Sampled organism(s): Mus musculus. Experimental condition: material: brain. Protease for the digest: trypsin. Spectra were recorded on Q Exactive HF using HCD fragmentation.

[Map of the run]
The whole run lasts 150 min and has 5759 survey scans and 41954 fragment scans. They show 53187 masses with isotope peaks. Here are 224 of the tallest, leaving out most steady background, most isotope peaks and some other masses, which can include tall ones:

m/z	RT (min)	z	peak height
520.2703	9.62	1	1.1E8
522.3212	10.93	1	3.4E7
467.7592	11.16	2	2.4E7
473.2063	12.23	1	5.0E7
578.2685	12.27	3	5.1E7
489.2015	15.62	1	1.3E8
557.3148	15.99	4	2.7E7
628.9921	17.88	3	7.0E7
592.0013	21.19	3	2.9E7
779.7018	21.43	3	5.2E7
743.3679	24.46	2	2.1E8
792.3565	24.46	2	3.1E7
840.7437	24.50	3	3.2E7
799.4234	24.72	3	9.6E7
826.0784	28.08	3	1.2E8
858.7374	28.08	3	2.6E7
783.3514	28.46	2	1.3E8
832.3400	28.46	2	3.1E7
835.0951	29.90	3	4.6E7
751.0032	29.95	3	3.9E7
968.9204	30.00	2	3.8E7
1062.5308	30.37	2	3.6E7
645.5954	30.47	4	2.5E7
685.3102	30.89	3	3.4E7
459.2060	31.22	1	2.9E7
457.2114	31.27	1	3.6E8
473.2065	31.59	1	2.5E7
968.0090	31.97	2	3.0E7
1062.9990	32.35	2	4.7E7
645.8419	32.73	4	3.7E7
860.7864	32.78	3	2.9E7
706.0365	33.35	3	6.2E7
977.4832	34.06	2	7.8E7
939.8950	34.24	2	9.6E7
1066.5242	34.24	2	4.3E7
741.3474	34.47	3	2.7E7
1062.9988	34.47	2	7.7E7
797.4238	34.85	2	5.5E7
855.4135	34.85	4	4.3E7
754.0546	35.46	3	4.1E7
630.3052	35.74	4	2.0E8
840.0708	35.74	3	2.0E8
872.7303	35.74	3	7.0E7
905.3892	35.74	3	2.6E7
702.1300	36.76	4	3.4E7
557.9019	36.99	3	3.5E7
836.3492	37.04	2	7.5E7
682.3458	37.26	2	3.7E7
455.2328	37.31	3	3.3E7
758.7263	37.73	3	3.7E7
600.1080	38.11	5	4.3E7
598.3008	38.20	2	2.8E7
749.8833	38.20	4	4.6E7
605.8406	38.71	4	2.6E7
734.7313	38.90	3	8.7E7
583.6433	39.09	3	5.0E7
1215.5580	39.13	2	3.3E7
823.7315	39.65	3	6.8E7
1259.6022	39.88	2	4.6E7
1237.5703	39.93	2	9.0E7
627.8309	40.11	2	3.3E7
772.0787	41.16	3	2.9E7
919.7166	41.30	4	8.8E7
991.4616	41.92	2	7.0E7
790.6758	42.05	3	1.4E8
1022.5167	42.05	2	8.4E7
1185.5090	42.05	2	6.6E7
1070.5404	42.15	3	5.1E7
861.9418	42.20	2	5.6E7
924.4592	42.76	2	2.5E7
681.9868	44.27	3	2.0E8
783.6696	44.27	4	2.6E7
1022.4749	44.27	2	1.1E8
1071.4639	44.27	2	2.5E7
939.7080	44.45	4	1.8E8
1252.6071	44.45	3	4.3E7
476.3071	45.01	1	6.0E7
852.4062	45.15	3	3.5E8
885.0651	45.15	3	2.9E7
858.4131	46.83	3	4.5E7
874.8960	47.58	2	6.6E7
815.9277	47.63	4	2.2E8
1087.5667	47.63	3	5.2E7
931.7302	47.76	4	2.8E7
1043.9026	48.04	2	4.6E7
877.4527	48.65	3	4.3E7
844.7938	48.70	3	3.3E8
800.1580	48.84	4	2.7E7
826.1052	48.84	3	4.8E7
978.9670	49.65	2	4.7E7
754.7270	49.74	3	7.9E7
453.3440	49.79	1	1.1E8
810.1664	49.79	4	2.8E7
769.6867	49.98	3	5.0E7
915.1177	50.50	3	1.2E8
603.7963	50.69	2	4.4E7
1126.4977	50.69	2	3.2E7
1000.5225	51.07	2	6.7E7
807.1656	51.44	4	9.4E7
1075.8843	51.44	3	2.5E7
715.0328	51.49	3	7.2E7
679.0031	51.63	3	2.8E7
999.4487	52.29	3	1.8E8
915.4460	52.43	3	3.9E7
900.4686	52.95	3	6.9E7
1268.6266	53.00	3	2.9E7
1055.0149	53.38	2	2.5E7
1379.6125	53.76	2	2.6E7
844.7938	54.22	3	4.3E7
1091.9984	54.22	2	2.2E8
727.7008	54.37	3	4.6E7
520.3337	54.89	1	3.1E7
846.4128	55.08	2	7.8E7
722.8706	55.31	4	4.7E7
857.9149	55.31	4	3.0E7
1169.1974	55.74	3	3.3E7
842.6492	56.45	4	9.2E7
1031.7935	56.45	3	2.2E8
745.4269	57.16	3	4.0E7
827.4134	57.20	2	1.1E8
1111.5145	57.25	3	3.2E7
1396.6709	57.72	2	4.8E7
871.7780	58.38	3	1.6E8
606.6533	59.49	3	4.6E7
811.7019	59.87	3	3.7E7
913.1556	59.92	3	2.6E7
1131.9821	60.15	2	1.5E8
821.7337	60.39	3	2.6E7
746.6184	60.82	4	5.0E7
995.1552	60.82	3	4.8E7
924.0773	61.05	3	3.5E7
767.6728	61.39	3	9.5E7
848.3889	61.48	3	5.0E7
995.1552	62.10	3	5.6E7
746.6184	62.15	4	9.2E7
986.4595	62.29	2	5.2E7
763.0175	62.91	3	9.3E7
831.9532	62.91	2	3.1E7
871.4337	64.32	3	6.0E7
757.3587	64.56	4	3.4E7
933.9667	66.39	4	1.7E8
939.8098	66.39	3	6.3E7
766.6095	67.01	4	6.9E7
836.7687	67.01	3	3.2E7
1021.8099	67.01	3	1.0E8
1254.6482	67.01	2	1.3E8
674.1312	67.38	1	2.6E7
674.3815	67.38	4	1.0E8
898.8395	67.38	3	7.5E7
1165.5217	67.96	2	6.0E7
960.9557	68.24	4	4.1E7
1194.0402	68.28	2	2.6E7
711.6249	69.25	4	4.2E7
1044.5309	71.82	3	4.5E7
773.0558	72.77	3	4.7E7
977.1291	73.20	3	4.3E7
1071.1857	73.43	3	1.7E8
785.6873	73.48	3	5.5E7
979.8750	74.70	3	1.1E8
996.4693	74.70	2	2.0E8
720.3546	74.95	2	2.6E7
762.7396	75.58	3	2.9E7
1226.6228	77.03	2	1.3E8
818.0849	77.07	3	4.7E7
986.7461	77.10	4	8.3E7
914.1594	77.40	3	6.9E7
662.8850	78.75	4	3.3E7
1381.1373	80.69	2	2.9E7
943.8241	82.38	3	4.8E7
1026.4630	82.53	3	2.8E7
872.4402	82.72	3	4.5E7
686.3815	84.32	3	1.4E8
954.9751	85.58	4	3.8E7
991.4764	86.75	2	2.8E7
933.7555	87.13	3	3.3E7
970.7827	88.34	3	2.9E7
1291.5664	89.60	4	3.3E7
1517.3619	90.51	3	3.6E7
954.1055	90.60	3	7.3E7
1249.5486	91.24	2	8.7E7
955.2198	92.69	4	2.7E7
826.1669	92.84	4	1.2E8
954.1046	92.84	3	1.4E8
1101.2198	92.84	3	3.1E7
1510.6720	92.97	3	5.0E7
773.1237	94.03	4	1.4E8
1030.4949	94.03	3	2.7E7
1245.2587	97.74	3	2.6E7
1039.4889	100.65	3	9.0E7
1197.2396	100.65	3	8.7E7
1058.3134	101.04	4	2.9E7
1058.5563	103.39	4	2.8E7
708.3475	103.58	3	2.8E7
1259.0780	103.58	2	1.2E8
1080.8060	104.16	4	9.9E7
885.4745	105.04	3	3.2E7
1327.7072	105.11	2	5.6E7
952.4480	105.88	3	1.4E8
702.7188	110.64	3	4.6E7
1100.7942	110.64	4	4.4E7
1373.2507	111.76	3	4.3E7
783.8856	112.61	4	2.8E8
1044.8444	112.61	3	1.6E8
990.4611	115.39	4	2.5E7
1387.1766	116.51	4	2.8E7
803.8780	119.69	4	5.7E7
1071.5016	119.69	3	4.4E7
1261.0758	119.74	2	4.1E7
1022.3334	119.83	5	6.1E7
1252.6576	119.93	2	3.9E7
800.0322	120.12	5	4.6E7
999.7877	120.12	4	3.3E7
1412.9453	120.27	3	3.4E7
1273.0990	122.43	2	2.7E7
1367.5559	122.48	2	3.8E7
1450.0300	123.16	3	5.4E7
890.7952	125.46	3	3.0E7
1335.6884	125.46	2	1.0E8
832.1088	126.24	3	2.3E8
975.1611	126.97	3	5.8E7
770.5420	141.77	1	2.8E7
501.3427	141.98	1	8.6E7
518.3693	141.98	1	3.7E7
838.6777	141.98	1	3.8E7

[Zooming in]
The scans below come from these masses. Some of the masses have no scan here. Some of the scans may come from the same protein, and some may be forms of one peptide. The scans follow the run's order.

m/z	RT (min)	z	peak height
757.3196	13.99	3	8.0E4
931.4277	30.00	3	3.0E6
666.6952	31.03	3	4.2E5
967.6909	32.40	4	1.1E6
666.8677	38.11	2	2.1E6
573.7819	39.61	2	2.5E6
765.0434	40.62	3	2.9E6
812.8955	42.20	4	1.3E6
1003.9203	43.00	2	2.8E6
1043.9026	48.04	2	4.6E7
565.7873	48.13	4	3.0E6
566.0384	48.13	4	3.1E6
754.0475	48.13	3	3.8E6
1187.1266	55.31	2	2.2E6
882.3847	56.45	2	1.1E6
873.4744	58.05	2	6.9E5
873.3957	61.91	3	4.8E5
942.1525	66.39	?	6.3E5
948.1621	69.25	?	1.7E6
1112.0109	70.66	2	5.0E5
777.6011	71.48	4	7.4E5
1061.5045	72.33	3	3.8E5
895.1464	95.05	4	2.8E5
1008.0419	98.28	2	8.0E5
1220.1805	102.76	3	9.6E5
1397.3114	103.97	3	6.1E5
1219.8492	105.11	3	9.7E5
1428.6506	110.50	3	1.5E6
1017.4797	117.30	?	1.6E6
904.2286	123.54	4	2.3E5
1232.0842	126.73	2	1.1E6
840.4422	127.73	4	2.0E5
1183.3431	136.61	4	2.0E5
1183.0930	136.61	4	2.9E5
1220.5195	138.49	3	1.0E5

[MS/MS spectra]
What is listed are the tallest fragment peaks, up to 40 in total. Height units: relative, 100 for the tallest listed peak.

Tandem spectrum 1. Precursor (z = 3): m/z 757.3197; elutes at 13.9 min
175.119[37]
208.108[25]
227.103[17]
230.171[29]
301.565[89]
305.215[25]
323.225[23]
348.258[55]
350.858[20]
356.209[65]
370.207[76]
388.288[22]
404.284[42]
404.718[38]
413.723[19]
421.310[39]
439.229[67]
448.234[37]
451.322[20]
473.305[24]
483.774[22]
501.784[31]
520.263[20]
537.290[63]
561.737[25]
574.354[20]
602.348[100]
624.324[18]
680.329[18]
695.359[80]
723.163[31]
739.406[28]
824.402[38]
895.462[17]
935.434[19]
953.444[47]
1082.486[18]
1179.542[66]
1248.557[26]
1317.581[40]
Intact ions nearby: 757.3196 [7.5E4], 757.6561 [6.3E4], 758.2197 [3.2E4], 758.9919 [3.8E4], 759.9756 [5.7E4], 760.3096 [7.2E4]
Annotated peaks:
175.119,y1
537.290,y4
624.324,y5
695.359,y6
824.402,y7
953.444,y8
1082.486,y9
1179.542,y10
404.284,b1
520.263,y4-NH3
935.434,y8-H2O
1248.557,y11-H3PO4
473.305,b2-H3PO4
602.348,b3-H3PO4
739.406,b4-H3PO4
370.207,b4-H3PO4 2+
413.723,b5-H3PO4 2+
227.103,internal-PE
305.215,cleaved tag
Sequence: [+304.2071]-VS[+79.9663]EHSS[+79.9663]PEEEASPHQR
How sure: very high
Protein: Protein phosphatase 1 regulatory subunit 1B (Ppp1r1b, Q60829)

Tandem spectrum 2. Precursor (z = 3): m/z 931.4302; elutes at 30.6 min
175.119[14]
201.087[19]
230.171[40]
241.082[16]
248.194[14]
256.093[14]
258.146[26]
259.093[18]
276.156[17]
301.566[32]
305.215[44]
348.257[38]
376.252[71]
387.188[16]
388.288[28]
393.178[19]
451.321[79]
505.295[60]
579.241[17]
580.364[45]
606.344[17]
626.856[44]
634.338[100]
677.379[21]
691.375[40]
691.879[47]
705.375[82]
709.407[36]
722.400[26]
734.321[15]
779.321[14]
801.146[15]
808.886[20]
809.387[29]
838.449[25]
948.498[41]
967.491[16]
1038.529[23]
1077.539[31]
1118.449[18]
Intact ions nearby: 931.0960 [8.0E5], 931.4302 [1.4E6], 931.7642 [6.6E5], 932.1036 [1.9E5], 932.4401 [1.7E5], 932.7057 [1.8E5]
Annotated peaks:
175.119,y1
809.387,b5
1118.449,b7
305.215,cleaved tag
Sequence: [+304.2071]-SNDTSQT[+79.9663]PPGETVPRASM[+15.9949]C[+57.0215]SIR picked at isotope +1
How sure: very low
Competing matches: [+304.2071]-GAQGS[+79.9663]GGGGGGGGGGGGGGGGGGGGAGRGHGRR picked at isotope +1, very low; [+304.2071]-SNDT[+79.9663]SQTPPGETVPRASM[+15.9949]C[+57.0215]SIR picked at isotope +1, very low; [+304.2071]-S[+79.9663]NDTSQTPPGETVPRASM[+15.9949]C[+57.0215]SIR picked at isotope +1, very low
Protein: Calpastatin (Cast, P51125), if the peptide is right

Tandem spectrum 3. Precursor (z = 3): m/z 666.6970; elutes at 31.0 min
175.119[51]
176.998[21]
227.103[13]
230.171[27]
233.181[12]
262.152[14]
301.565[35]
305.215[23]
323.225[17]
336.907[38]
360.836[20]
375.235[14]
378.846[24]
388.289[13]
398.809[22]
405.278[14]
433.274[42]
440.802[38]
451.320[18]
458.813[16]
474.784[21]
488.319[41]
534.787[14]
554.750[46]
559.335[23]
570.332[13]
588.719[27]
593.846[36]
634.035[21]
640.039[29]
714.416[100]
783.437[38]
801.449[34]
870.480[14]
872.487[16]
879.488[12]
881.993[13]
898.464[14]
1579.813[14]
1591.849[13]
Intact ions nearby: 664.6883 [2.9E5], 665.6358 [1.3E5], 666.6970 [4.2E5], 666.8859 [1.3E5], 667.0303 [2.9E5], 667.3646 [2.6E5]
Annotated peaks:
175.119,y1
262.152,y2
375.235,y3
488.319,y4
714.416,y6
433.274,b1
570.332,b2
559.335,b4 2+
783.437,y7-H3PO4
898.464,y8-H3PO4
593.846,b5-H3PO4 2+
405.278,a1
634.035,parent-H3PO4 3+
227.103,internal-PE
305.215,cleaved tag
Sequence: [+304.2071]-QHK[+304.2071]DS[+79.9663]PEILSR
How sure: very high
Protein: Alsin (Als2, Q920R0)

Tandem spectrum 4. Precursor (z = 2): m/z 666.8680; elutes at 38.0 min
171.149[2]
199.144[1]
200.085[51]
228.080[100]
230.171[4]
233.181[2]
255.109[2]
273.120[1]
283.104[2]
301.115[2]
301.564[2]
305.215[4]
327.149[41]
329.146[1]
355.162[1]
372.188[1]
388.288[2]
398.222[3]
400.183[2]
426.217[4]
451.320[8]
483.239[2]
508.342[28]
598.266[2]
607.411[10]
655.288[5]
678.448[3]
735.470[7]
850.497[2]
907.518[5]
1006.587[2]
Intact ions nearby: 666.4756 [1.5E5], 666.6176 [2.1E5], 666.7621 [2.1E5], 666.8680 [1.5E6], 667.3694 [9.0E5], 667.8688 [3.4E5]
Annotated peaks:
451.320,y1
607.411,y2
678.448,y3
655.288,b6
305.215,cleaved tag
Sequence: [+42.0106]-M[+15.9949]SSPPPARK[+304.2071]
How sure: very low
Protein: Mitogen-activated protein kinase 12 (Mapk12, O08911), if the peptide is right

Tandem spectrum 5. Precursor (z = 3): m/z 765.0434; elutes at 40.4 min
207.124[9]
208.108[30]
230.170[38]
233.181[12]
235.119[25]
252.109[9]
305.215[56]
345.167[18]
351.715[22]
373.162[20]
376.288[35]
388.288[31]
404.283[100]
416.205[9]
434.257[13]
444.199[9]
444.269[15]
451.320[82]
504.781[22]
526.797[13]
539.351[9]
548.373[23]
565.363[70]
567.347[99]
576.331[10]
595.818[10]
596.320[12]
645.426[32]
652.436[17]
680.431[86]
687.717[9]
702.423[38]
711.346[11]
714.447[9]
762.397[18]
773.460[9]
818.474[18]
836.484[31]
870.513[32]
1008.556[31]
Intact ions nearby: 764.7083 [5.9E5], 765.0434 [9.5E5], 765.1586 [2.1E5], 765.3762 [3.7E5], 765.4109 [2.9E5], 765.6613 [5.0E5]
Annotated peaks:
451.320,y1
565.363,y2
702.423,y3
351.715,y3 2+
773.460,y4
870.513,y5
404.283,b1
567.347,b2
680.431,b3
836.484,b5-H3PO4
711.346,b10-H3PO4 2+
376.288,a1
539.351,a2
652.436,a3
207.124,internal-PH-CO
235.119,internal-PH
252.109,internal-HN
305.215,cleaved tag
Sequence: [+304.2071]-VYISS[+79.9663]PHS[+79.9663]SPAHNK[+304.2071] picked at isotope +1
How sure: low
Competing matches: [+304.2071]-VYISS[+79.9663]PHSS[+79.9663]PAHNK[+304.2071] picked at isotope +1, very low; [+304.2071]-VYISSPHS[+79.9663]S[+79.9663]PAHNK[+304.2071] picked at isotope +1, very low; [+304.2071]-VYIS[+79.9663]SPHS[+79.9663]SPAHNK[+304.2071] picked at isotope +1, very low
Protein: WD repeat-containing protein 11 (Wdr11, Q8K1X1)

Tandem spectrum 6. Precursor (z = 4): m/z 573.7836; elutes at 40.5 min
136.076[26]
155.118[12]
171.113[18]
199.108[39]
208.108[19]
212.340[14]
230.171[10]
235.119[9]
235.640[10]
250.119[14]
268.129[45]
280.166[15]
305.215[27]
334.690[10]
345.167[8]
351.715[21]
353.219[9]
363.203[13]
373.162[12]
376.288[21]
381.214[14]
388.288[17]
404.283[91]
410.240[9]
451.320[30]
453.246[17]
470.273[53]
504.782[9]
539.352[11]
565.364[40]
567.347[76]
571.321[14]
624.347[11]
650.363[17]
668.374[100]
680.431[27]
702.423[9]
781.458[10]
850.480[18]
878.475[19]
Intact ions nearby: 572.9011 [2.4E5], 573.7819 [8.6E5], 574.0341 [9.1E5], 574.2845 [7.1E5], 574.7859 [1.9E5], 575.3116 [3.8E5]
Annotated peaks:
451.320,y1
565.364,y2
702.423,y3
351.715,y3 2+
404.283,b1
567.347,b2
680.431,b3
470.273,y6-H3PO4 2+
376.288,a1
539.352,a2
235.119,internal-PH
136.076,immonium Y
305.215,cleaved tag
Sequence: [+304.2071]-VYISS[+79.9663]PHSS[+79.9663]PAHNK[+304.2071]
How sure: low
Competing matches: [+304.2071]-VYISS[+79.9663]PHS[+79.9663]SPAHNK[+304.2071], very low; [+304.2071]-VYIS[+79.9663]SPHSS[+79.9663]PAHNK[+304.2071], very low; [+304.2071]-VYISSPHS[+79.9663]S[+79.9663]PAHNK[+304.2071], very low
Protein: WD repeat-containing protein 11 (Wdr11, Q8K1X1)

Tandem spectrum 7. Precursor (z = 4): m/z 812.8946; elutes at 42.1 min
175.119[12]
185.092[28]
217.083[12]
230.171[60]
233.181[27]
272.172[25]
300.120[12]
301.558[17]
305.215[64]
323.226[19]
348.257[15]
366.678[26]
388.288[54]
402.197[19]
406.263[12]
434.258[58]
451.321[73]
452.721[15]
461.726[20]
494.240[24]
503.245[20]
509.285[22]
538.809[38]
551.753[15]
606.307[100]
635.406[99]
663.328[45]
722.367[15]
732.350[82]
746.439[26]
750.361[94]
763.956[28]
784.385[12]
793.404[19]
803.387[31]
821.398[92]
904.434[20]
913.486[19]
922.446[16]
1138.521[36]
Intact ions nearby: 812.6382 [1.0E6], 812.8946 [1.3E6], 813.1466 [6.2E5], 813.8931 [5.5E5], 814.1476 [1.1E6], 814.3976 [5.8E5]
Annotated peaks:
451.321,y1
635.406,y3
434.258,b1
821.398,b5
922.446,b6
803.387,b5-H2O
904.434,b6-H2O
406.263,a1
793.404,a5
305.215,cleaved tag
Sequence: [+304.2071]-EGSDQTTS[+79.9663]IESK[+304.2071]YMWT[+79.9663]PSK[+304.2071] picked at isotope +1
How sure: very low
Competing matches: [+304.2071]-EGSDQTTSIESK[+304.2071]Y[+79.9663]MWT[+79.9663]PSK[+304.2071] picked at isotope +1, very low; [+304.2071]-EGS[+79.9663]DQTTSIESK[+304.2071]YMWT[+79.9663]PSK[+304.2071] picked at isotope +1, very low; [+304.2071]-EGSDQTTSIES[+79.9663]K[+304.2071]YMWT[+79.9663]PSK[+304.2071] picked at isotope +1, very low
Protein: PHD finger protein 3 (Phf3, B2RQG2), if the peptide is right

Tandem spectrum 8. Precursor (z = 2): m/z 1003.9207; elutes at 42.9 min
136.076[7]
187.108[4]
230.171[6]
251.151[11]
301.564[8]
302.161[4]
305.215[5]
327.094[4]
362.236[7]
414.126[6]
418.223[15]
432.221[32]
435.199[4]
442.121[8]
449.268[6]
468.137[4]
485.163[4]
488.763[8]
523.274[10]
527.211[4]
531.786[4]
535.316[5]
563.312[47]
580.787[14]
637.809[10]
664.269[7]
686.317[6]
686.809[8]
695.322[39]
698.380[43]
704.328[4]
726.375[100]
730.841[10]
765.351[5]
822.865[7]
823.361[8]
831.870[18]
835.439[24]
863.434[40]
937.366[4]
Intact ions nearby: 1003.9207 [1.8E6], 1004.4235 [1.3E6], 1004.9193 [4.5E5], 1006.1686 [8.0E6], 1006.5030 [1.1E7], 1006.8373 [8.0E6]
Annotated peaks:
362.236,b1
449.268,b2
563.312,b3
726.375,b4
863.434,b5
523.274,b7-H3PO4 2+
580.787,b8-H3PO4 2+
637.809,b9-H3PO4 2+
695.322,b10-H3PO4 2+
730.841,b11-H3PO4 2+
831.870,b13-H3PO4 2+
535.316,a3
698.380,a4
835.439,a5
251.151,internal-HL
136.076,immonium Y
305.215,cleaved tag
Sequence: [+304.2071]-GSNYHLS[+79.9663]DNDASDVE
How sure: very high
Protein: Proton myo-inositol cotransporter (Slc2a13, Q3UHK1)

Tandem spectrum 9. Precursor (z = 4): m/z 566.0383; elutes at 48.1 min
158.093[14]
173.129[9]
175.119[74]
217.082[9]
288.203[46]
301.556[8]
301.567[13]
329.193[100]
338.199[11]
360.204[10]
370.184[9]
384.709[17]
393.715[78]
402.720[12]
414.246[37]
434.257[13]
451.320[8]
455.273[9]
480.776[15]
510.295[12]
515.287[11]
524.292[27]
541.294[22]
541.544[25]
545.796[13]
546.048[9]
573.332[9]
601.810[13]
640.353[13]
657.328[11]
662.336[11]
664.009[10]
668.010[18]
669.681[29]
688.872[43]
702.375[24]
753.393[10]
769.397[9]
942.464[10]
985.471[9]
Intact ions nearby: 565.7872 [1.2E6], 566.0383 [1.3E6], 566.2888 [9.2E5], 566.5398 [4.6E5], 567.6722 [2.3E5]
Annotated peaks:
175.119,y1
288.203,y2
434.257,b1
360.204,b3 2+
480.776,b5 2+
524.292,b6 2+
688.872,b9 2+
753.393,b10 2+
158.093,y1-NH3
414.246,y4-H3PO4
329.193,y6-H3PO4 2+
393.715,y7-H3PO4 2+
601.810,y11-H3PO4 2+
573.332,b2-NH3
702.375,b3-NH3
515.287,b6-H2O 2+
541.294,parent-H3PO4 4+
217.082,internal-TD
541.544,parent-H3PO4 4+ isotope
Sequence: [+304.2071]-EREIQSITDESRGS[+79.9663]IR picked at isotope +1
How sure: high
Protein: Solute carrier family 12 member 5 (Slc12a5, Q91V14)

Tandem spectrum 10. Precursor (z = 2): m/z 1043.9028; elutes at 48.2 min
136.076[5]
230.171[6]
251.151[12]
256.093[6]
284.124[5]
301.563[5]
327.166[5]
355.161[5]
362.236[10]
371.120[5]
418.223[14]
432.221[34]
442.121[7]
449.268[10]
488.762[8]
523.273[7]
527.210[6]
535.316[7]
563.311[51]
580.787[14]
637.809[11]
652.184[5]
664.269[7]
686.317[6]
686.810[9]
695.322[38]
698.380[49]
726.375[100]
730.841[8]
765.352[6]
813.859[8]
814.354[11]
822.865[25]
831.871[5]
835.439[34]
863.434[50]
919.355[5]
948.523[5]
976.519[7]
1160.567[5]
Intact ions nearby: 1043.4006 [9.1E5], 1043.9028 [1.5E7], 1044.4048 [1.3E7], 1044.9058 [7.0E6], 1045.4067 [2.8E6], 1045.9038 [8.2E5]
Compared with scan 8, the neutral mass is about 79.96 Da heavier. Shared peaks include that scan's b1, b2, b3, b4 and b5.
Annotated peaks:
362.236,b1
449.268,b2
563.311,b3
726.375,b4
863.434,b5
976.519,b6
523.273,b7-H3PO4 2+
1160.567,b8-H3PO4
580.787,b8-H3PO4 2+
637.809,b9-H3PO4 2+
695.322,b10-H3PO4 2+
730.841,b11-H3PO4 2+
535.316,a3
698.380,a4
835.439,a5
948.523,a6
251.151,internal-HL
136.076,immonium Y
Sequence: [+304.2071]-GSNYHLS[+79.9663]DNDAS[+79.9663]DVE
How sure: very high
Protein: Proton myo-inositol cotransporter (Slc2a13, Q3UHK1)

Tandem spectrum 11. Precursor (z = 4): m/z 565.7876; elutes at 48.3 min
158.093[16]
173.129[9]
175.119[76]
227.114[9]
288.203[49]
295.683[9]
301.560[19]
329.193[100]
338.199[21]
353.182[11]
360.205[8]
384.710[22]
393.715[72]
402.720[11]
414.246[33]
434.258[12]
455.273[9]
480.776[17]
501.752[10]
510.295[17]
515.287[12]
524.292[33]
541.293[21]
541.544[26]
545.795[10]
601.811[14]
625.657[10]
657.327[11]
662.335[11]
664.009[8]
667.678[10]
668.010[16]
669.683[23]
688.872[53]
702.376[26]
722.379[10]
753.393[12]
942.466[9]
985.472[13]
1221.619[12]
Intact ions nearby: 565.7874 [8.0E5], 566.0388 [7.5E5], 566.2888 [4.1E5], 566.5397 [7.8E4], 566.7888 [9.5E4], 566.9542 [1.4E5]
Annotated peaks:
175.119,y1
288.203,y2
434.258,b1
295.683,b2 2+
360.205,b3 2+
480.776,b5 2+
524.292,b6 2+
688.872,b9 2+
753.393,b10 2+
158.093,y1-NH3
414.246,y4-H3PO4
329.193,y6-H3PO4 2+
393.715,y7-H3PO4 2+
501.752,y9-H3PO4 2+
601.811,y11-H3PO4 2+
722.379,y13-H3PO4 2+
702.376,b3-NH3
515.287,b6-H2O 2+
541.293,parent-H3PO4 4+
541.544,parent-H3PO4 4+ isotope
Sequence: [+304.2071]-EREIQSITDESRGS[+79.9663]IR
How sure: high
Competing matches: [+304.2071]-EREIQSITDES[+79.9663]RGSIR, very low
Protein: Solute carrier family 12 member 5 (Slc12a5, Q91V14)

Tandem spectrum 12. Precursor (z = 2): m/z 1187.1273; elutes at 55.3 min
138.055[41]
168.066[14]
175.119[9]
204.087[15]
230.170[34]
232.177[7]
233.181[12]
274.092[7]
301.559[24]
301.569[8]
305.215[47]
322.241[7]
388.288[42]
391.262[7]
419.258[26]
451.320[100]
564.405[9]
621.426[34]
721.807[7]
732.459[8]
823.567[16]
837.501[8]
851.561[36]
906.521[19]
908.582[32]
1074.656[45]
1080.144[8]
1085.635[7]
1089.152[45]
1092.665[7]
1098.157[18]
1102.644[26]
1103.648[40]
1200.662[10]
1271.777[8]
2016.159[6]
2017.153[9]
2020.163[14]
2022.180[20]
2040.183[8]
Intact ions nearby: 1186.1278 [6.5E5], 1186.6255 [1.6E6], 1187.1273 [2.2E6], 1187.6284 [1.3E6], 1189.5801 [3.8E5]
Annotated peaks:
451.320,y1
564.405,y2
621.426,y3
837.501,y5
419.258,b1
851.561,b2
908.582,b3
732.459,y4-H2O
906.521,y6-H3PO4
1102.644,y8-H3PO4
1074.656,b5-H3PO4
391.262,a1
823.567,a2
305.215,cleaved tag
1103.648,y8-H3PO4 isotope
Sequence: [+304.2071]-NK[+304.2071]GPS[+79.9663]PVS[+79.9663]SEGIK[+304.2071] picked at isotope +1
How sure: high
Protein: Solute carrier family 12 member 5 (Slc12a5, Q91V14)

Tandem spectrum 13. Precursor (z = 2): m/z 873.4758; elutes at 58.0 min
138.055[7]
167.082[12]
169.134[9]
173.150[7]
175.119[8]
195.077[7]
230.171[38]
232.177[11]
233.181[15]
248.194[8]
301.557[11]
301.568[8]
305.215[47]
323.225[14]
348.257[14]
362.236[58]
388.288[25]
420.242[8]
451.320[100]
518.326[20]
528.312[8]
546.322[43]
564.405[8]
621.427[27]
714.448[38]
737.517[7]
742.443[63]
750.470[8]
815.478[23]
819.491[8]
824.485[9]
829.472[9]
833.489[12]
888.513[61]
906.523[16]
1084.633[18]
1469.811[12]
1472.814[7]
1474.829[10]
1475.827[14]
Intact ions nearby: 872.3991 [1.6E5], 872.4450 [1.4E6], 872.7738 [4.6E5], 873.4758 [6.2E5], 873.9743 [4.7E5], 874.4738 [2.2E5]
Annotated peaks:
451.320,y1
564.405,y2
621.427,y3
750.470,y4
362.236,b1
546.322,b3
742.443,b5
829.472,b6
819.491,y5-H3PO4
906.523,y6-H3PO4
528.312,b3-H2O
518.326,a3
714.448,a5
824.485,parent-H3PO4 2+
305.215,cleaved tag
Sequence: [+304.2071]-GPSPVSS[+79.9663]EGIK[+304.2071]
How sure: very high
Protein: Solute carrier family 12 member 5 (Slc12a5, Q91V14)

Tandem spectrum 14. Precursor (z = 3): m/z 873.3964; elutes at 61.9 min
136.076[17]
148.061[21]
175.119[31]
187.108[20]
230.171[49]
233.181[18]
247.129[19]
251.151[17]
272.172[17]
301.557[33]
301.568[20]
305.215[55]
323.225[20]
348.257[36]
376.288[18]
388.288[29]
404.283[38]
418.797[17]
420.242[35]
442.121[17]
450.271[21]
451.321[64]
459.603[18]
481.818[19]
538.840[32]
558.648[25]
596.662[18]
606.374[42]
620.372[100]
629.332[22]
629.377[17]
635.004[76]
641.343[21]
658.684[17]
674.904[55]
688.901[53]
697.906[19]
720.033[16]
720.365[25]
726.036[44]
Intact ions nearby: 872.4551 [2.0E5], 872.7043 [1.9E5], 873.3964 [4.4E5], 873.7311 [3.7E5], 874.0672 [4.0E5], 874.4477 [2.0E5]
Annotated peaks:
148.061,y1
247.129,y2
404.283,b1
418.797,b2 2+
481.818,b4-H3PO4 2+
538.840,b5-H3PO4 2+
620.372,b6-H3PO4 2+
688.901,b7-H3PO4 2+
376.288,a1
136.076,immonium Y
305.215,cleaved tag
Sequence: [+304.2071]-VK[+304.2071]GS[+79.9663]NYHLSDNDAS[+79.9663]DVE
How sure: low
Competing matches: [+304.2071]-VK[+304.2071]GS[+79.9663]NYHLS[+79.9663]DNDASDVE, low
Protein: Proton myo-inositol cotransporter (Slc2a13, Q3UHK1)

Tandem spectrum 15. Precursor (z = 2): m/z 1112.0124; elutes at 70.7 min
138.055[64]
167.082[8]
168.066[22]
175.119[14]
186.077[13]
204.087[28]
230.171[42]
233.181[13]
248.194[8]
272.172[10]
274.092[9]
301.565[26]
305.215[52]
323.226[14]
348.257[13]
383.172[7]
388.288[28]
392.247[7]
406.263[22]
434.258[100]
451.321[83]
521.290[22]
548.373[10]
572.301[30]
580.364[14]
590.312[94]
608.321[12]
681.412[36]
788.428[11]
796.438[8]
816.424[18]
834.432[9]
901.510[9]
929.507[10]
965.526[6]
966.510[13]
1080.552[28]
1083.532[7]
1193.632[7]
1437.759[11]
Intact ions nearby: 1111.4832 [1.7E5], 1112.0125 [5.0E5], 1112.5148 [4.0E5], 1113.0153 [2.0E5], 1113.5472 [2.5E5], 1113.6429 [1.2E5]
Annotated peaks:
451.321,y1
580.364,y2
681.412,y3
796.438,y4
434.258,b1
521.290,b2
966.510,y6-H3PO4
1080.552,y7-H3PO4
1193.632,y8-H3PO4
1437.759,y10-H3PO4
590.312,b3-H3PO4
834.432,b5-H3PO4
406.263,a1
305.215,cleaved tag
Sequence: [+304.2071]-ESS[+79.9663]PFINS[+79.9663]TDTEK[+304.2071]
How sure: low
Competing matches: [+304.2071]-ESS[+79.9663]PFINST[+79.9663]DTEK[+304.2071], low
Protein: Solute carrier family 12 member 5 (Slc12a5, Q91V14)

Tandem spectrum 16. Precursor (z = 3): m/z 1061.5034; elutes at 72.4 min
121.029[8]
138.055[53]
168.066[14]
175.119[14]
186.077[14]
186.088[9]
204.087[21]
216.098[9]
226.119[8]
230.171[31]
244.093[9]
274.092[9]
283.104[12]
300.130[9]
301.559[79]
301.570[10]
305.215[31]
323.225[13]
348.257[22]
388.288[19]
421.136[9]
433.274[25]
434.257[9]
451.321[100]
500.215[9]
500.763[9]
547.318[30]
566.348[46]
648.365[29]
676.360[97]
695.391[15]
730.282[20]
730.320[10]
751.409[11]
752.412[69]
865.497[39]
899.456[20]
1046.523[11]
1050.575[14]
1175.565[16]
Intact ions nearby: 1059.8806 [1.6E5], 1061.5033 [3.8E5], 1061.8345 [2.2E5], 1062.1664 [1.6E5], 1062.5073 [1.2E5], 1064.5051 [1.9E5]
Annotated peaks:
451.321,y1
566.348,y2
695.391,y3
752.412,y4
865.497,y5
1050.575,y7
433.274,b1
547.318,b2
676.360,b3
899.456,b6-H3PO4
1046.523,b7-H3PO4
1175.565,b8-H3PO4
648.365,a3
186.088,internal-GQ
216.098,internal-SQ
244.093,internal-NE
300.130,internal-QNG
305.215,cleaved tag
Sequence: [+304.2071]-QNEPGS[+79.9663]FESQSSLDQNGQLGEDK[+304.2071]
How sure: high
Protein: Capping protein-inhibiting regulator of actin dynamics (Cracd, Q5PR69)

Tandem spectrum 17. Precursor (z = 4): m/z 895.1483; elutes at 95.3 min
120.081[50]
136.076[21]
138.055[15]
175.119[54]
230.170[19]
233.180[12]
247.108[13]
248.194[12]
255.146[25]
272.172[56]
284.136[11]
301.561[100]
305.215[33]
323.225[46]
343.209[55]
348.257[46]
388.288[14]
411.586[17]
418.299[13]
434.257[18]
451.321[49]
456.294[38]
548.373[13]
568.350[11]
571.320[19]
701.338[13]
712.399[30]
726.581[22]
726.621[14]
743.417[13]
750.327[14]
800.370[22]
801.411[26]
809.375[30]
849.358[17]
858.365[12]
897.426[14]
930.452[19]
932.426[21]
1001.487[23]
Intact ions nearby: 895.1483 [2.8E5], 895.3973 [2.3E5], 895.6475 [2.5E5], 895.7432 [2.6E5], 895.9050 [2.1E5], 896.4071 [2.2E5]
Annotated peaks:
175.119,y1
272.172,y2
343.209,y3
456.294,y4
571.320,y5
801.411,y7
930.452,y8
1001.487,y9
750.327,b10 2+
858.365,b12 2+
255.146,y2-NH3
701.338,b10-H3PO4 2+
809.375,b12-H3PO4 2+
849.358,b12-H2O 2+
120.081,immonium F
136.076,immonium Y
305.215,cleaved tag
Sequence: [+304.2071]-RTDS[+79.9663]THSSNESEYTFSSEFAETEDIAPR
How sure: very low
Competing matches: [+304.2071]-RTDSTHS[+79.9663]SNESEYTFSSEFAETEDIAPR, very low; [+304.2071]-RTDST[+79.9663]HSSNESEYTFSSEFAETEDIAPR, very low; [+304.2071]-RTDSTHSS[+79.9663]NESEYTFSSEFAETEDIAPR, very low
Protein: Unconventional myosin-Va (Myo5a, Q99104), if the peptide is right

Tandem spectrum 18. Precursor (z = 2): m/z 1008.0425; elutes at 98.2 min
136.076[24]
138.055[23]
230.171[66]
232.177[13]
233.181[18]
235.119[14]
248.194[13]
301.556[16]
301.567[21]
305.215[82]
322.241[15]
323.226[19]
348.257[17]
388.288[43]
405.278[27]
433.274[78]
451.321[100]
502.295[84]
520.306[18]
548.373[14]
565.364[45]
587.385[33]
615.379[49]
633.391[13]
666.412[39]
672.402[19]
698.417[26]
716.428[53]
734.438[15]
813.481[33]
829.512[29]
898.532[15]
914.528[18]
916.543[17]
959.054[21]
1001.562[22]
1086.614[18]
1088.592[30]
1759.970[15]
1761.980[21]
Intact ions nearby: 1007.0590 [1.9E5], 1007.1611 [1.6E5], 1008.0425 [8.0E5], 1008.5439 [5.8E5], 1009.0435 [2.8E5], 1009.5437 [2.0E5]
Annotated peaks:
451.321,y1
565.364,y2
666.412,y3
813.481,y4
914.528,y5
1001.562,y6
1088.592,y7
433.274,b1
520.306,b2
633.391,b3
502.295,b2-H2O
615.379,b3-H2O
716.428,b4-H3PO4
829.512,b5-H3PO4
916.543,b6-H3PO4
405.278,a1
959.054,parent-H3PO4 2+
305.215,cleaved tag
Sequence: [+304.2071]-QSLT[+79.9663]LSSTFTNK[+304.2071]
How sure: low
Competing matches: [+304.2071]-QSLTLS[+79.9663]STFTNK[+304.2071], very low; [+304.2071]-QS[+79.9663]LTLSSTFTNK[+304.2071], very low
Protein: High affinity choline transporter 1 (Slc5a7, Q8BGY9)

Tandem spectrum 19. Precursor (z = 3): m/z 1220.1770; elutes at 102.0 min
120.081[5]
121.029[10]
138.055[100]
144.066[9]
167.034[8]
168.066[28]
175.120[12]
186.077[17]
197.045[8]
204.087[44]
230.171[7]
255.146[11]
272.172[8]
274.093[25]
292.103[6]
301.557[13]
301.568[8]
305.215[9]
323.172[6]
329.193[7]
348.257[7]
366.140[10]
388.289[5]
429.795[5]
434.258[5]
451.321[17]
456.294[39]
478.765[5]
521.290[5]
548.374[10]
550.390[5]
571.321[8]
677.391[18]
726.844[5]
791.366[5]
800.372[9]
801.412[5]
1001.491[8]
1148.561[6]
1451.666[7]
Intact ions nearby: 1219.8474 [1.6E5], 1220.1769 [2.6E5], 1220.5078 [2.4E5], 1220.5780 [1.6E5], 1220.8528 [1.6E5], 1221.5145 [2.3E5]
Annotated peaks: none made
Sequence: none found

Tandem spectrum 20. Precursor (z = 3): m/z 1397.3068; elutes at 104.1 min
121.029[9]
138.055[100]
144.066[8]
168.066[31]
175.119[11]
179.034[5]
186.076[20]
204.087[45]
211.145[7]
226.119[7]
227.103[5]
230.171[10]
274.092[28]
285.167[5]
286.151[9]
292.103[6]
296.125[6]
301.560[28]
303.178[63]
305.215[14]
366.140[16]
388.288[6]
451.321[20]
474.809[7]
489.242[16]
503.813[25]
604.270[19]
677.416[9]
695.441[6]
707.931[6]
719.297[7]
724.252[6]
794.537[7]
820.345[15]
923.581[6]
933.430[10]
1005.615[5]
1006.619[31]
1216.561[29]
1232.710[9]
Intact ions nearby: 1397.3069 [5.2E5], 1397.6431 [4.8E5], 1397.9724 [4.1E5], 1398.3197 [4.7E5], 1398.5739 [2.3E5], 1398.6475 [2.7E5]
Annotated peaks:
175.119,y1
303.178,y2
489.242,y4
604.270,y5
719.297,y6
820.345,y7
933.430,y8
1216.561,y10
794.537,b2
923.581,b3
285.167,y2-H2O
286.151,y2-NH3
1006.619,b4-H3PO4
503.813,b4-H3PO4 2+
1232.710,b6-H3PO4
305.215,cleaved tag
Sequence: [+304.2071]-GK[+304.2071]ET[+79.9663]PEPLVEEGPQS[+79.9663]PEGESQPWLTDDADQR
How sure: low
Competing matches: [+304.2071]-GK[+304.2071]ET[+79.9663]PEPLVEEGPQSPEGES[+79.9663]QPWLTDDADQR, low
Protein: Capping protein-inhibiting regulator of actin dynamics (Cracd, Q5PR69)

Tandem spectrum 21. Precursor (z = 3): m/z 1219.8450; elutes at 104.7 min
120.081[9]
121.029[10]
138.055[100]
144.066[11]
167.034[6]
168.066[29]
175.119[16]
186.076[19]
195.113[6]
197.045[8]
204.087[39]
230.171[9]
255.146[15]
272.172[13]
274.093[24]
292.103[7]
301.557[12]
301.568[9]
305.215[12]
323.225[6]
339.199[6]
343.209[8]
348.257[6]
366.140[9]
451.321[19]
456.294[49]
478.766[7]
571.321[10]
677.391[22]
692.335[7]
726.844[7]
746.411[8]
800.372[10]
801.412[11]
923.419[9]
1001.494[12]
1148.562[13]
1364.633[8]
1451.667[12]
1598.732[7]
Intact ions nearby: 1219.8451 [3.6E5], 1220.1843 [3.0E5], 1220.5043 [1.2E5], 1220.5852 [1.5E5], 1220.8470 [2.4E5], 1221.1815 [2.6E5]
Annotated peaks:
175.119,y1
272.172,y2
343.209,y3
456.294,y4
571.321,y5
801.412,y7
1001.494,y9
1148.562,y10
1364.633,y12
1451.667,y13
1598.732,y14
677.391,b3
339.199,b3 2+
255.146,y2-NH3
923.419,y16-NH3 2+
746.411,b4-H3PO4
120.081,immonium F
305.215,cleaved tag
Sequence: [+304.2071]-RTDS[+79.9663]THSSNES[+79.9663]EYTFSSEFAETEDIAPR
How sure: very low
Competing matches: [+304.2071]-RTDS[+79.9663]THS[+79.9663]SNESEYTFSSEFAETEDIAPR, very low; [+304.2071]-RTDS[+79.9663]THSS[+79.9663]NESEYTFSSEFAETEDIAPR, very low; [+304.2071]-RTDS[+79.9663]THSSNESEYT[+79.9663]FSSEFAETEDIAPR, very low
Protein: Unconventional myosin-Va (Myo5a, Q99104), if the peptide is right

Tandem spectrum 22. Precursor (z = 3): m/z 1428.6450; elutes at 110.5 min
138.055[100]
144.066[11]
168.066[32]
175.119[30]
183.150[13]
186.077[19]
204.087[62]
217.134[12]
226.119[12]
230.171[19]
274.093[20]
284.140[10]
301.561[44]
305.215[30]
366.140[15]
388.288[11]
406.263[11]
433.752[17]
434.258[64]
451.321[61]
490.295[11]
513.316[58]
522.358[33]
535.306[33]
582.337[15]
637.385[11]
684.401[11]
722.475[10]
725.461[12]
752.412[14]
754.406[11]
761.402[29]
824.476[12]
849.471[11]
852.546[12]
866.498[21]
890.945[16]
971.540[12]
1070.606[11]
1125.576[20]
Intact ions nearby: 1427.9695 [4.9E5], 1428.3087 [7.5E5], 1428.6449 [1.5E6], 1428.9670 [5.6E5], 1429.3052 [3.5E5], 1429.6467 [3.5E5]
Annotated peaks:
175.119,y1
513.316,y4
434.258,b1
535.306,b2
761.402,b4
971.540,b6
1070.606,b7
582.337,y5-H3PO4
866.498,y7-H3PO4
433.752,y7-H3PO4 2+
406.263,a1
305.215,cleaved tag
Sequence: [+304.2071]-ETPEPLVEEGPQS[+79.9663]PEGESQPWLTDDADQRS[+79.9663]PLQR picked at isotope +2
How sure: low
Competing matches: [+304.2071]-ETPEPLVEEGPQSPEGES[+79.9663]QPWLTDDADQRS[+79.9663]PLQR picked at isotope +2, very low; [+304.2071]-ETPEPLVEEGPQSPEGESQPWLT[+79.9663]DDADQRS[+79.9663]PLQR picked at isotope +2, very low
Protein: Capping protein-inhibiting regulator of actin dynamics (Cracd, Q5PR69)

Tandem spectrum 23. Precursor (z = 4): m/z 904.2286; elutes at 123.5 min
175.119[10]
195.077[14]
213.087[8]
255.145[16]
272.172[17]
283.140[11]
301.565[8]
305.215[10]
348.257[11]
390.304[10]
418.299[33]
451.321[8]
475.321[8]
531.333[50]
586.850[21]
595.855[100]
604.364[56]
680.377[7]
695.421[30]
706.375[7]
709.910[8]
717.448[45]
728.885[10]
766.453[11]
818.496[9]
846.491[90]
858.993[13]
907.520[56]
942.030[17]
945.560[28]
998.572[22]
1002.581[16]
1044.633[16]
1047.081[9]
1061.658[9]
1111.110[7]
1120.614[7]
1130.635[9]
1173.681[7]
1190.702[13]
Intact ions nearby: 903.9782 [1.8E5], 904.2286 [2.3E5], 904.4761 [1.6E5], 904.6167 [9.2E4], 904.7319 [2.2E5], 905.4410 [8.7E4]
Annotated peaks:
175.119,y1
272.172,y2
695.421,y6
1061.658,y9
531.333,y9 2+
1190.702,y10
595.855,y10 2+
709.910,y12 2+
766.453,y13 2+
858.993,y15 2+
907.520,y16 2+
418.299,b1
475.321,b2
604.364,b3
717.448,b4
846.491,b5
945.560,b6
1002.581,b7
1130.635,b8
255.145,y2-NH3
1044.633,y9-NH3
1173.681,y10-NH3
586.850,y10-H2O 2+
942.030,y17-H3PO4 2+
998.572,y18-H3PO4 2+
390.304,a1
818.496,a5
283.140,internal-PGQ
305.215,cleaved tag
Sequence: [+304.2071]-IGELEVGQM[+15.9949]ENIS[+79.9663]PGQIIDEPIRPVNIPR
How sure: high
Protein: Unconventional myosin-Va (Myo5a, Q99104)

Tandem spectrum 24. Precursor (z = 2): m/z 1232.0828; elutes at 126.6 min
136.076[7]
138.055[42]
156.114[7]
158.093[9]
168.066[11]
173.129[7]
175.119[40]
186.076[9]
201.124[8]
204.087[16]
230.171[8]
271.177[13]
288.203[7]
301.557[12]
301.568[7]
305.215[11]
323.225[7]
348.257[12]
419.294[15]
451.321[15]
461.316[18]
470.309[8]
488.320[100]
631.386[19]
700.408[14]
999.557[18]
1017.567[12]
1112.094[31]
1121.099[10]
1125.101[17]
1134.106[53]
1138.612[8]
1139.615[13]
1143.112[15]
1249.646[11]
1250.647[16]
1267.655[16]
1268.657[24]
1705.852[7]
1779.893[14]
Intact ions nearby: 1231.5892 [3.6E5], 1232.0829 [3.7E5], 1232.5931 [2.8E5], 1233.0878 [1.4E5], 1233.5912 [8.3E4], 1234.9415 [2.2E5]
Annotated peaks:
175.119,y1
288.203,y2
488.320,y4
1138.612,y10
1267.655,y11
461.316,b1
158.093,y1-NH3
271.177,y2-NH3
470.309,y4-H2O
1249.646,y11-H2O
631.386,b3-H3PO4
136.076,immonium Y
305.215,cleaved tag
1139.615,y10 isotope
1250.647,y11-H2O isotope
1268.657,y11 isotope
Sequence: [+304.2071]-RTS[+79.9663]S[+79.9663]IADEGTYTLDSILR picked at isotope +1
How sure: low
Competing matches: [+304.2071]-RT[+79.9663]SS[+79.9663]IADEGTYTLDSILR picked at isotope +1, very low; [+304.2071]-RTS[+79.9663]SIADEGTYT[+79.9663]LDSILR picked at isotope +1, very low
Protein: Unconventional myosin-Va (Myo5a, Q99104), if the peptide is right

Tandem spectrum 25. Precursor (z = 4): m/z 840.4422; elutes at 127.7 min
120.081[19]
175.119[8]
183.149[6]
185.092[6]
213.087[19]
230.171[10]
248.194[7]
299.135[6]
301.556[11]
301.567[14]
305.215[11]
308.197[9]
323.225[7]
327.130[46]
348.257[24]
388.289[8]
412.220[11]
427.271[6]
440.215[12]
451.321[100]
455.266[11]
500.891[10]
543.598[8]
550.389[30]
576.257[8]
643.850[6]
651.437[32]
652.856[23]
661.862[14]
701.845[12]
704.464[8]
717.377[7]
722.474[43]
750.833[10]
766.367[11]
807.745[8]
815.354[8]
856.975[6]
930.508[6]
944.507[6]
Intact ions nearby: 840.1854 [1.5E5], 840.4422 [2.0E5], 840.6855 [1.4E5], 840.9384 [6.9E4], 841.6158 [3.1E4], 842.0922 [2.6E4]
Annotated peaks:
451.321,y1
550.389,y2
651.437,y3
722.474,y4
750.833,b9 2+
500.891,b9 3+
815.354,b10 2+
576.257,b11 3+
704.464,y4-H2O
701.845,b9-H3PO4 2+
766.367,b10-H3PO4 2+
185.092,internal-PD-CO
213.087,internal-PD
308.197,internal-PPL
327.130,internal-PDN
440.215,internal-IPDN
455.266,internal-PPLF
120.081,immonium F
305.215,cleaved tag
Sequence: [+304.2071]-RSSRS[+79.9663]FS[+79.9663]LDEPPLFIPDNIATVK[+304.2071] picked at isotope +1
How sure: very low
Competing matches: [+304.2071]-RSS[+79.9663]RSFS[+79.9663]LDEPPLFIPDNIATVK[+304.2071] picked at isotope +1, very low; [+304.2071]-RS[+79.9663]SRSFS[+79.9663]LDEPPLFIPDNIATVK[+304.2071] picked at isotope +1, very low; [+304.2071]-RS[+79.9663]SRS[+79.9663]FSLDEPPLFIPDNIATVK[+304.2071] picked at isotope +1, very low
Protein: PHD finger protein 3 (Phf3, B2RQG2), if the peptide is right

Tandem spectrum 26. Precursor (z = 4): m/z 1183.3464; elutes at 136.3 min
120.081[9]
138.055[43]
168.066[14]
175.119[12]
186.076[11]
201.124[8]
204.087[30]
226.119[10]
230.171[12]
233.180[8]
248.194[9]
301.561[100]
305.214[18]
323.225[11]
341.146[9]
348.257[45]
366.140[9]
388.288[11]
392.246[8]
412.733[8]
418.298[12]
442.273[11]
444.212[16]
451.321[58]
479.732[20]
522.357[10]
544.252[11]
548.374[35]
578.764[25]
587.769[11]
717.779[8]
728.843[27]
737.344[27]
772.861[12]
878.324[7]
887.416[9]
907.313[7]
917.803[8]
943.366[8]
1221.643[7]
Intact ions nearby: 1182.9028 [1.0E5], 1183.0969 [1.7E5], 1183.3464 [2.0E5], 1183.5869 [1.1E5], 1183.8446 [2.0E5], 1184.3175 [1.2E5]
Annotated peaks:
451.321,y1
548.374,y2
442.273,b1
887.416,b5
444.212,b5 2+
479.732,b6 2+
544.252,b7 2+
587.769,b8 2+
737.344,b11 2+
772.861,b12 2+
578.764,b8-H2O 2+
120.081,immonium F
305.214,cleaved tag
Sequence: [+304.2071]-HSDNEAESLADALSSTTNILTSDLFEEEK[+304.2071]QES[+79.9663]PK[+304.2071] picked at isotope +2
How sure: low
Competing matches: [+304.2071]-HSDNEAESLADALSS[+79.9663]TTNILTSDLFEEEK[+304.2071]QESPK[+304.2071] picked at isotope +2, very low; [+304.2071]-HSDNEAESLADALSSTTNILTS[+79.9663]DLFEEEK[+304.2071]QESPK[+304.2071] picked at isotope +2, very low; [+304.2071]-HSDNEAESLADALS[+79.9663]STTNILTSDLFEEEK[+304.2071]QESPK[+304.2071] picked at isotope +2, very low
Protein: PHD finger protein 3 (Phf3, B2RQG2), if the peptide is right

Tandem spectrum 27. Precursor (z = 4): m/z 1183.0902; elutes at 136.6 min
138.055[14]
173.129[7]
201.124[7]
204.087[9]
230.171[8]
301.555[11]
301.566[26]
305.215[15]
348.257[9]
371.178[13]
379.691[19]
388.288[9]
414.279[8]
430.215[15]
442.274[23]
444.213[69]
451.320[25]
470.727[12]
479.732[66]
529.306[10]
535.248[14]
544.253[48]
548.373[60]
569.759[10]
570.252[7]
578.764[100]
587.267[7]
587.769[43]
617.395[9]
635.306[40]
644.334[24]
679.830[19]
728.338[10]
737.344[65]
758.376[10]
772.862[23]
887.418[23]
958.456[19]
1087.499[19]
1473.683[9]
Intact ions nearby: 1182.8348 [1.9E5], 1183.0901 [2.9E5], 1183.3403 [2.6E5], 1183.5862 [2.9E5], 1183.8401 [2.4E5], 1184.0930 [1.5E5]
Annotated peaks:
451.320,y1
548.373,y2
442.274,b1
529.306,b2
644.334,b3
758.376,b4
379.691,b4 2+
887.418,b5
444.213,b5 2+
958.456,b6
479.732,b6 2+
1087.499,b7
544.253,b7 2+
587.769,b8 2+
679.830,b10 2+
1473.683,b11
737.344,b11 2+
772.862,b12 2+
617.395,y3-H3PO4
371.178,b4-NH3 2+
470.727,b6-H2O 2+
535.248,b7-H2O 2+
578.764,b8-H2O 2+
635.306,b9-H2O 2+
728.338,b11-H2O 2+
414.279,a1
173.129,internal-SL-CO
201.124,internal-SL
305.215,cleaved tag
Sequence: [+304.2071]-HSDNEAESLADALSSTTNILTSDLFEEEK[+304.2071]QES[+79.9663]PK[+304.2071] picked at isotope +1
How sure: moderate
Protein: PHD finger protein 3 (Phf3, B2RQG2), if the peptide is right

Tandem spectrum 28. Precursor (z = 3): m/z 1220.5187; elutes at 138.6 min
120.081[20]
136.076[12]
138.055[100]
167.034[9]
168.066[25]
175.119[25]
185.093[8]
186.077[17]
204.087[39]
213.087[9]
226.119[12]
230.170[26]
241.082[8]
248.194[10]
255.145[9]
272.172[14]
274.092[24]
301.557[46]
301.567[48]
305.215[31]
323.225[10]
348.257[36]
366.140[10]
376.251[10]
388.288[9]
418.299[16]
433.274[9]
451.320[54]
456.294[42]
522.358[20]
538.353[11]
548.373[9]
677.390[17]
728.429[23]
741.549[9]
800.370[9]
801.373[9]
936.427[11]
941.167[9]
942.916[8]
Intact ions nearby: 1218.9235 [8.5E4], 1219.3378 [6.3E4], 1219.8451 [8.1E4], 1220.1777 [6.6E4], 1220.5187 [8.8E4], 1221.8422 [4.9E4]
Annotated peaks: none made
Sequence: no confident match

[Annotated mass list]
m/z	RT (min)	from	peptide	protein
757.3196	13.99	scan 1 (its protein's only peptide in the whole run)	[+304.2071]-VS[+79.9663]EHSS[+79.9663]PEEEASPHQR	Ppp1r1b (rests on one peptide)
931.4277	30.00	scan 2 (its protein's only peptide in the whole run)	[+304.2071]-SNDTSQT[+79.9663]PPGETVPRASM[+15.9949]C[+57.0215]SIR picked at isotope +1 (only a guess)	Cast, if the peptide is right (rests on one peptide)
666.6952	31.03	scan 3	[+304.2071]-QHK[+304.2071]DS[+79.9663]PEILSR	Als2
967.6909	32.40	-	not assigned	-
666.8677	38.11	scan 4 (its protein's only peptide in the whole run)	[+42.0106]-M[+15.9949]SSPPPARK[+304.2071] (only a guess)	Mapk12, if the peptide is right (rests on one peptide)
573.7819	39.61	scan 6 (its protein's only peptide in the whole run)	[+304.2071]-VYISS[+79.9663]PHSS[+79.9663]PAHNK[+304.2071] (site uncertain)	Wdr11 (rests on one peptide)
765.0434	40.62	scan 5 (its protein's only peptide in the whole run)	[+304.2071]-VYISS[+79.9663]PHS[+79.9663]SPAHNK[+304.2071] picked at isotope +1 (site uncertain)	Wdr11 (rests on one peptide)
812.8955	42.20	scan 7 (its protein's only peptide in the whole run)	[+304.2071]-EGSDQTTS[+79.9663]IESK[+304.2071]YMWT[+79.9663]PSK[+304.2071] picked at isotope +1 (only a guess)	Phf3, if the peptide is right (rests on one peptide)
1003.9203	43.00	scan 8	[+304.2071]-GSNYHLS[+79.9663]DNDASDVE	Slc2a13
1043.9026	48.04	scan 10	[+304.2071]-GSNYHLS[+79.9663]DNDAS[+79.9663]DVE	Slc2a13
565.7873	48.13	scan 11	[+304.2071]-EREIQSITDESRGS[+79.9663]IR (site uncertain)	Slc12a5
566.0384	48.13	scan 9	[+304.2071]-EREIQSITDESRGS[+79.9663]IR picked at isotope +1	Slc12a5
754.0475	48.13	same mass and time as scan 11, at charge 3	[+304.2071]-EREIQSITDESRGS[+79.9663]IR (site uncertain)	Slc12a5
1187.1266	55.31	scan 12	[+304.2071]-NK[+304.2071]GPS[+79.9663]PVS[+79.9663]SEGIK[+304.2071] picked at isotope +1	Slc12a5
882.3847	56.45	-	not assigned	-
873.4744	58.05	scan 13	[+304.2071]-GPSPVSS[+79.9663]EGIK[+304.2071]	Slc12a5
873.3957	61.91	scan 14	[+304.2071]-VK[+304.2071]GS[+79.9663]NYHLSDNDAS[+79.9663]DVE (site uncertain)	Slc2a13
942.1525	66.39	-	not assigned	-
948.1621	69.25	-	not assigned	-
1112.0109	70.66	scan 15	[+304.2071]-ESS[+79.9663]PFINS[+79.9663]TDTEK[+304.2071] (site uncertain)	Slc12a5
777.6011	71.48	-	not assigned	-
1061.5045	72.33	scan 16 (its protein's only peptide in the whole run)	[+304.2071]-QNEPGS[+79.9663]FESQSSLDQNGQLGEDK[+304.2071]	Cracd (rests on one peptide)
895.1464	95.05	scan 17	[+304.2071]-RTDS[+79.9663]THSSNESEYTFSSEFAETEDIAPR (only a guess)	Myo5a, if the peptide is right
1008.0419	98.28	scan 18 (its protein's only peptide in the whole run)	[+304.2071]-QSLT[+79.9663]LSSTFTNK[+304.2071] (site uncertain)	Slc5a7 (rests on one peptide)
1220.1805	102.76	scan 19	not assigned	-
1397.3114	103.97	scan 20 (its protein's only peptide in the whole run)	[+304.2071]-GK[+304.2071]ET[+79.9663]PEPLVEEGPQS[+79.9663]PEGESQPWLTDDADQR (site uncertain)	Cracd (rests on one peptide)
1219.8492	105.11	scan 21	[+304.2071]-RTDS[+79.9663]THSSNES[+79.9663]EYTFSSEFAETEDIAPR (only a guess)	Myo5a, if the peptide is right
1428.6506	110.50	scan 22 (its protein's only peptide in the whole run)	[+304.2071]-ETPEPLVEEGPQS[+79.9663]PEGESQPWLTDDADQRS[+79.9663]PLQR picked at isotope +2 (site uncertain)	Cracd (rests on one peptide)
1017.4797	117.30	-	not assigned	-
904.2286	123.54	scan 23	[+304.2071]-IGELEVGQM[+15.9949]ENIS[+79.9663]PGQIIDEPIRPVNIPR	Myo5a
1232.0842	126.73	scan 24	[+304.2071]-RTS[+79.9663]S[+79.9663]IADEGTYTLDSILR picked at isotope +1 (uncertain)	Myo5a, if the peptide is right
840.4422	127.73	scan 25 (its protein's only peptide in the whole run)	[+304.2071]-RSSRS[+79.9663]FS[+79.9663]LDEPPLFIPDNIATVK[+304.2071] picked at isotope +1 (only a guess)	Phf3, if the peptide is right (rests on one peptide)
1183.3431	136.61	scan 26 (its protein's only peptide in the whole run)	[+304.2071]-HSDNEAESLADALSSTTNILTSDLFEEEK[+304.2071]QES[+79.9663]PK[+304.2071] picked at isotope +2 (only a guess)	Phf3, if the peptide is right (rests on one peptide)
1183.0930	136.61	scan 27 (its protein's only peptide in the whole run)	[+304.2071]-HSDNEAESLADALSSTTNILTSDLFEEEK[+304.2071]QES[+79.9663]PK[+304.2071] picked at isotope +1 (uncertain)	Phf3, if the peptide is right (rests on one peptide)
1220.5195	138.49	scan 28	not assigned	-

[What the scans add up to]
- Scans 8, 10 and 14: 2 peptides of Proton myo-inositol cotransporter (Slc2a13, Q3UHK1). These scans cover residues 621-637 of its 637 residues.
- Scans 9, 11, 12, 13 and 15: 4 peptides of Solute carrier family 12 member 5 (Slc12a5, Q91V14). These scans cover residues 47-59, 950-965 and 1040-1052 of its 1138 residues.
- Scans 16, 20 and 22: 3 peptides of Capping protein-inhibiting regulator of actin dynamics (Cracd, Q5PR69). These scans cover residues 182-204 and 479-514 of its 1291 residues.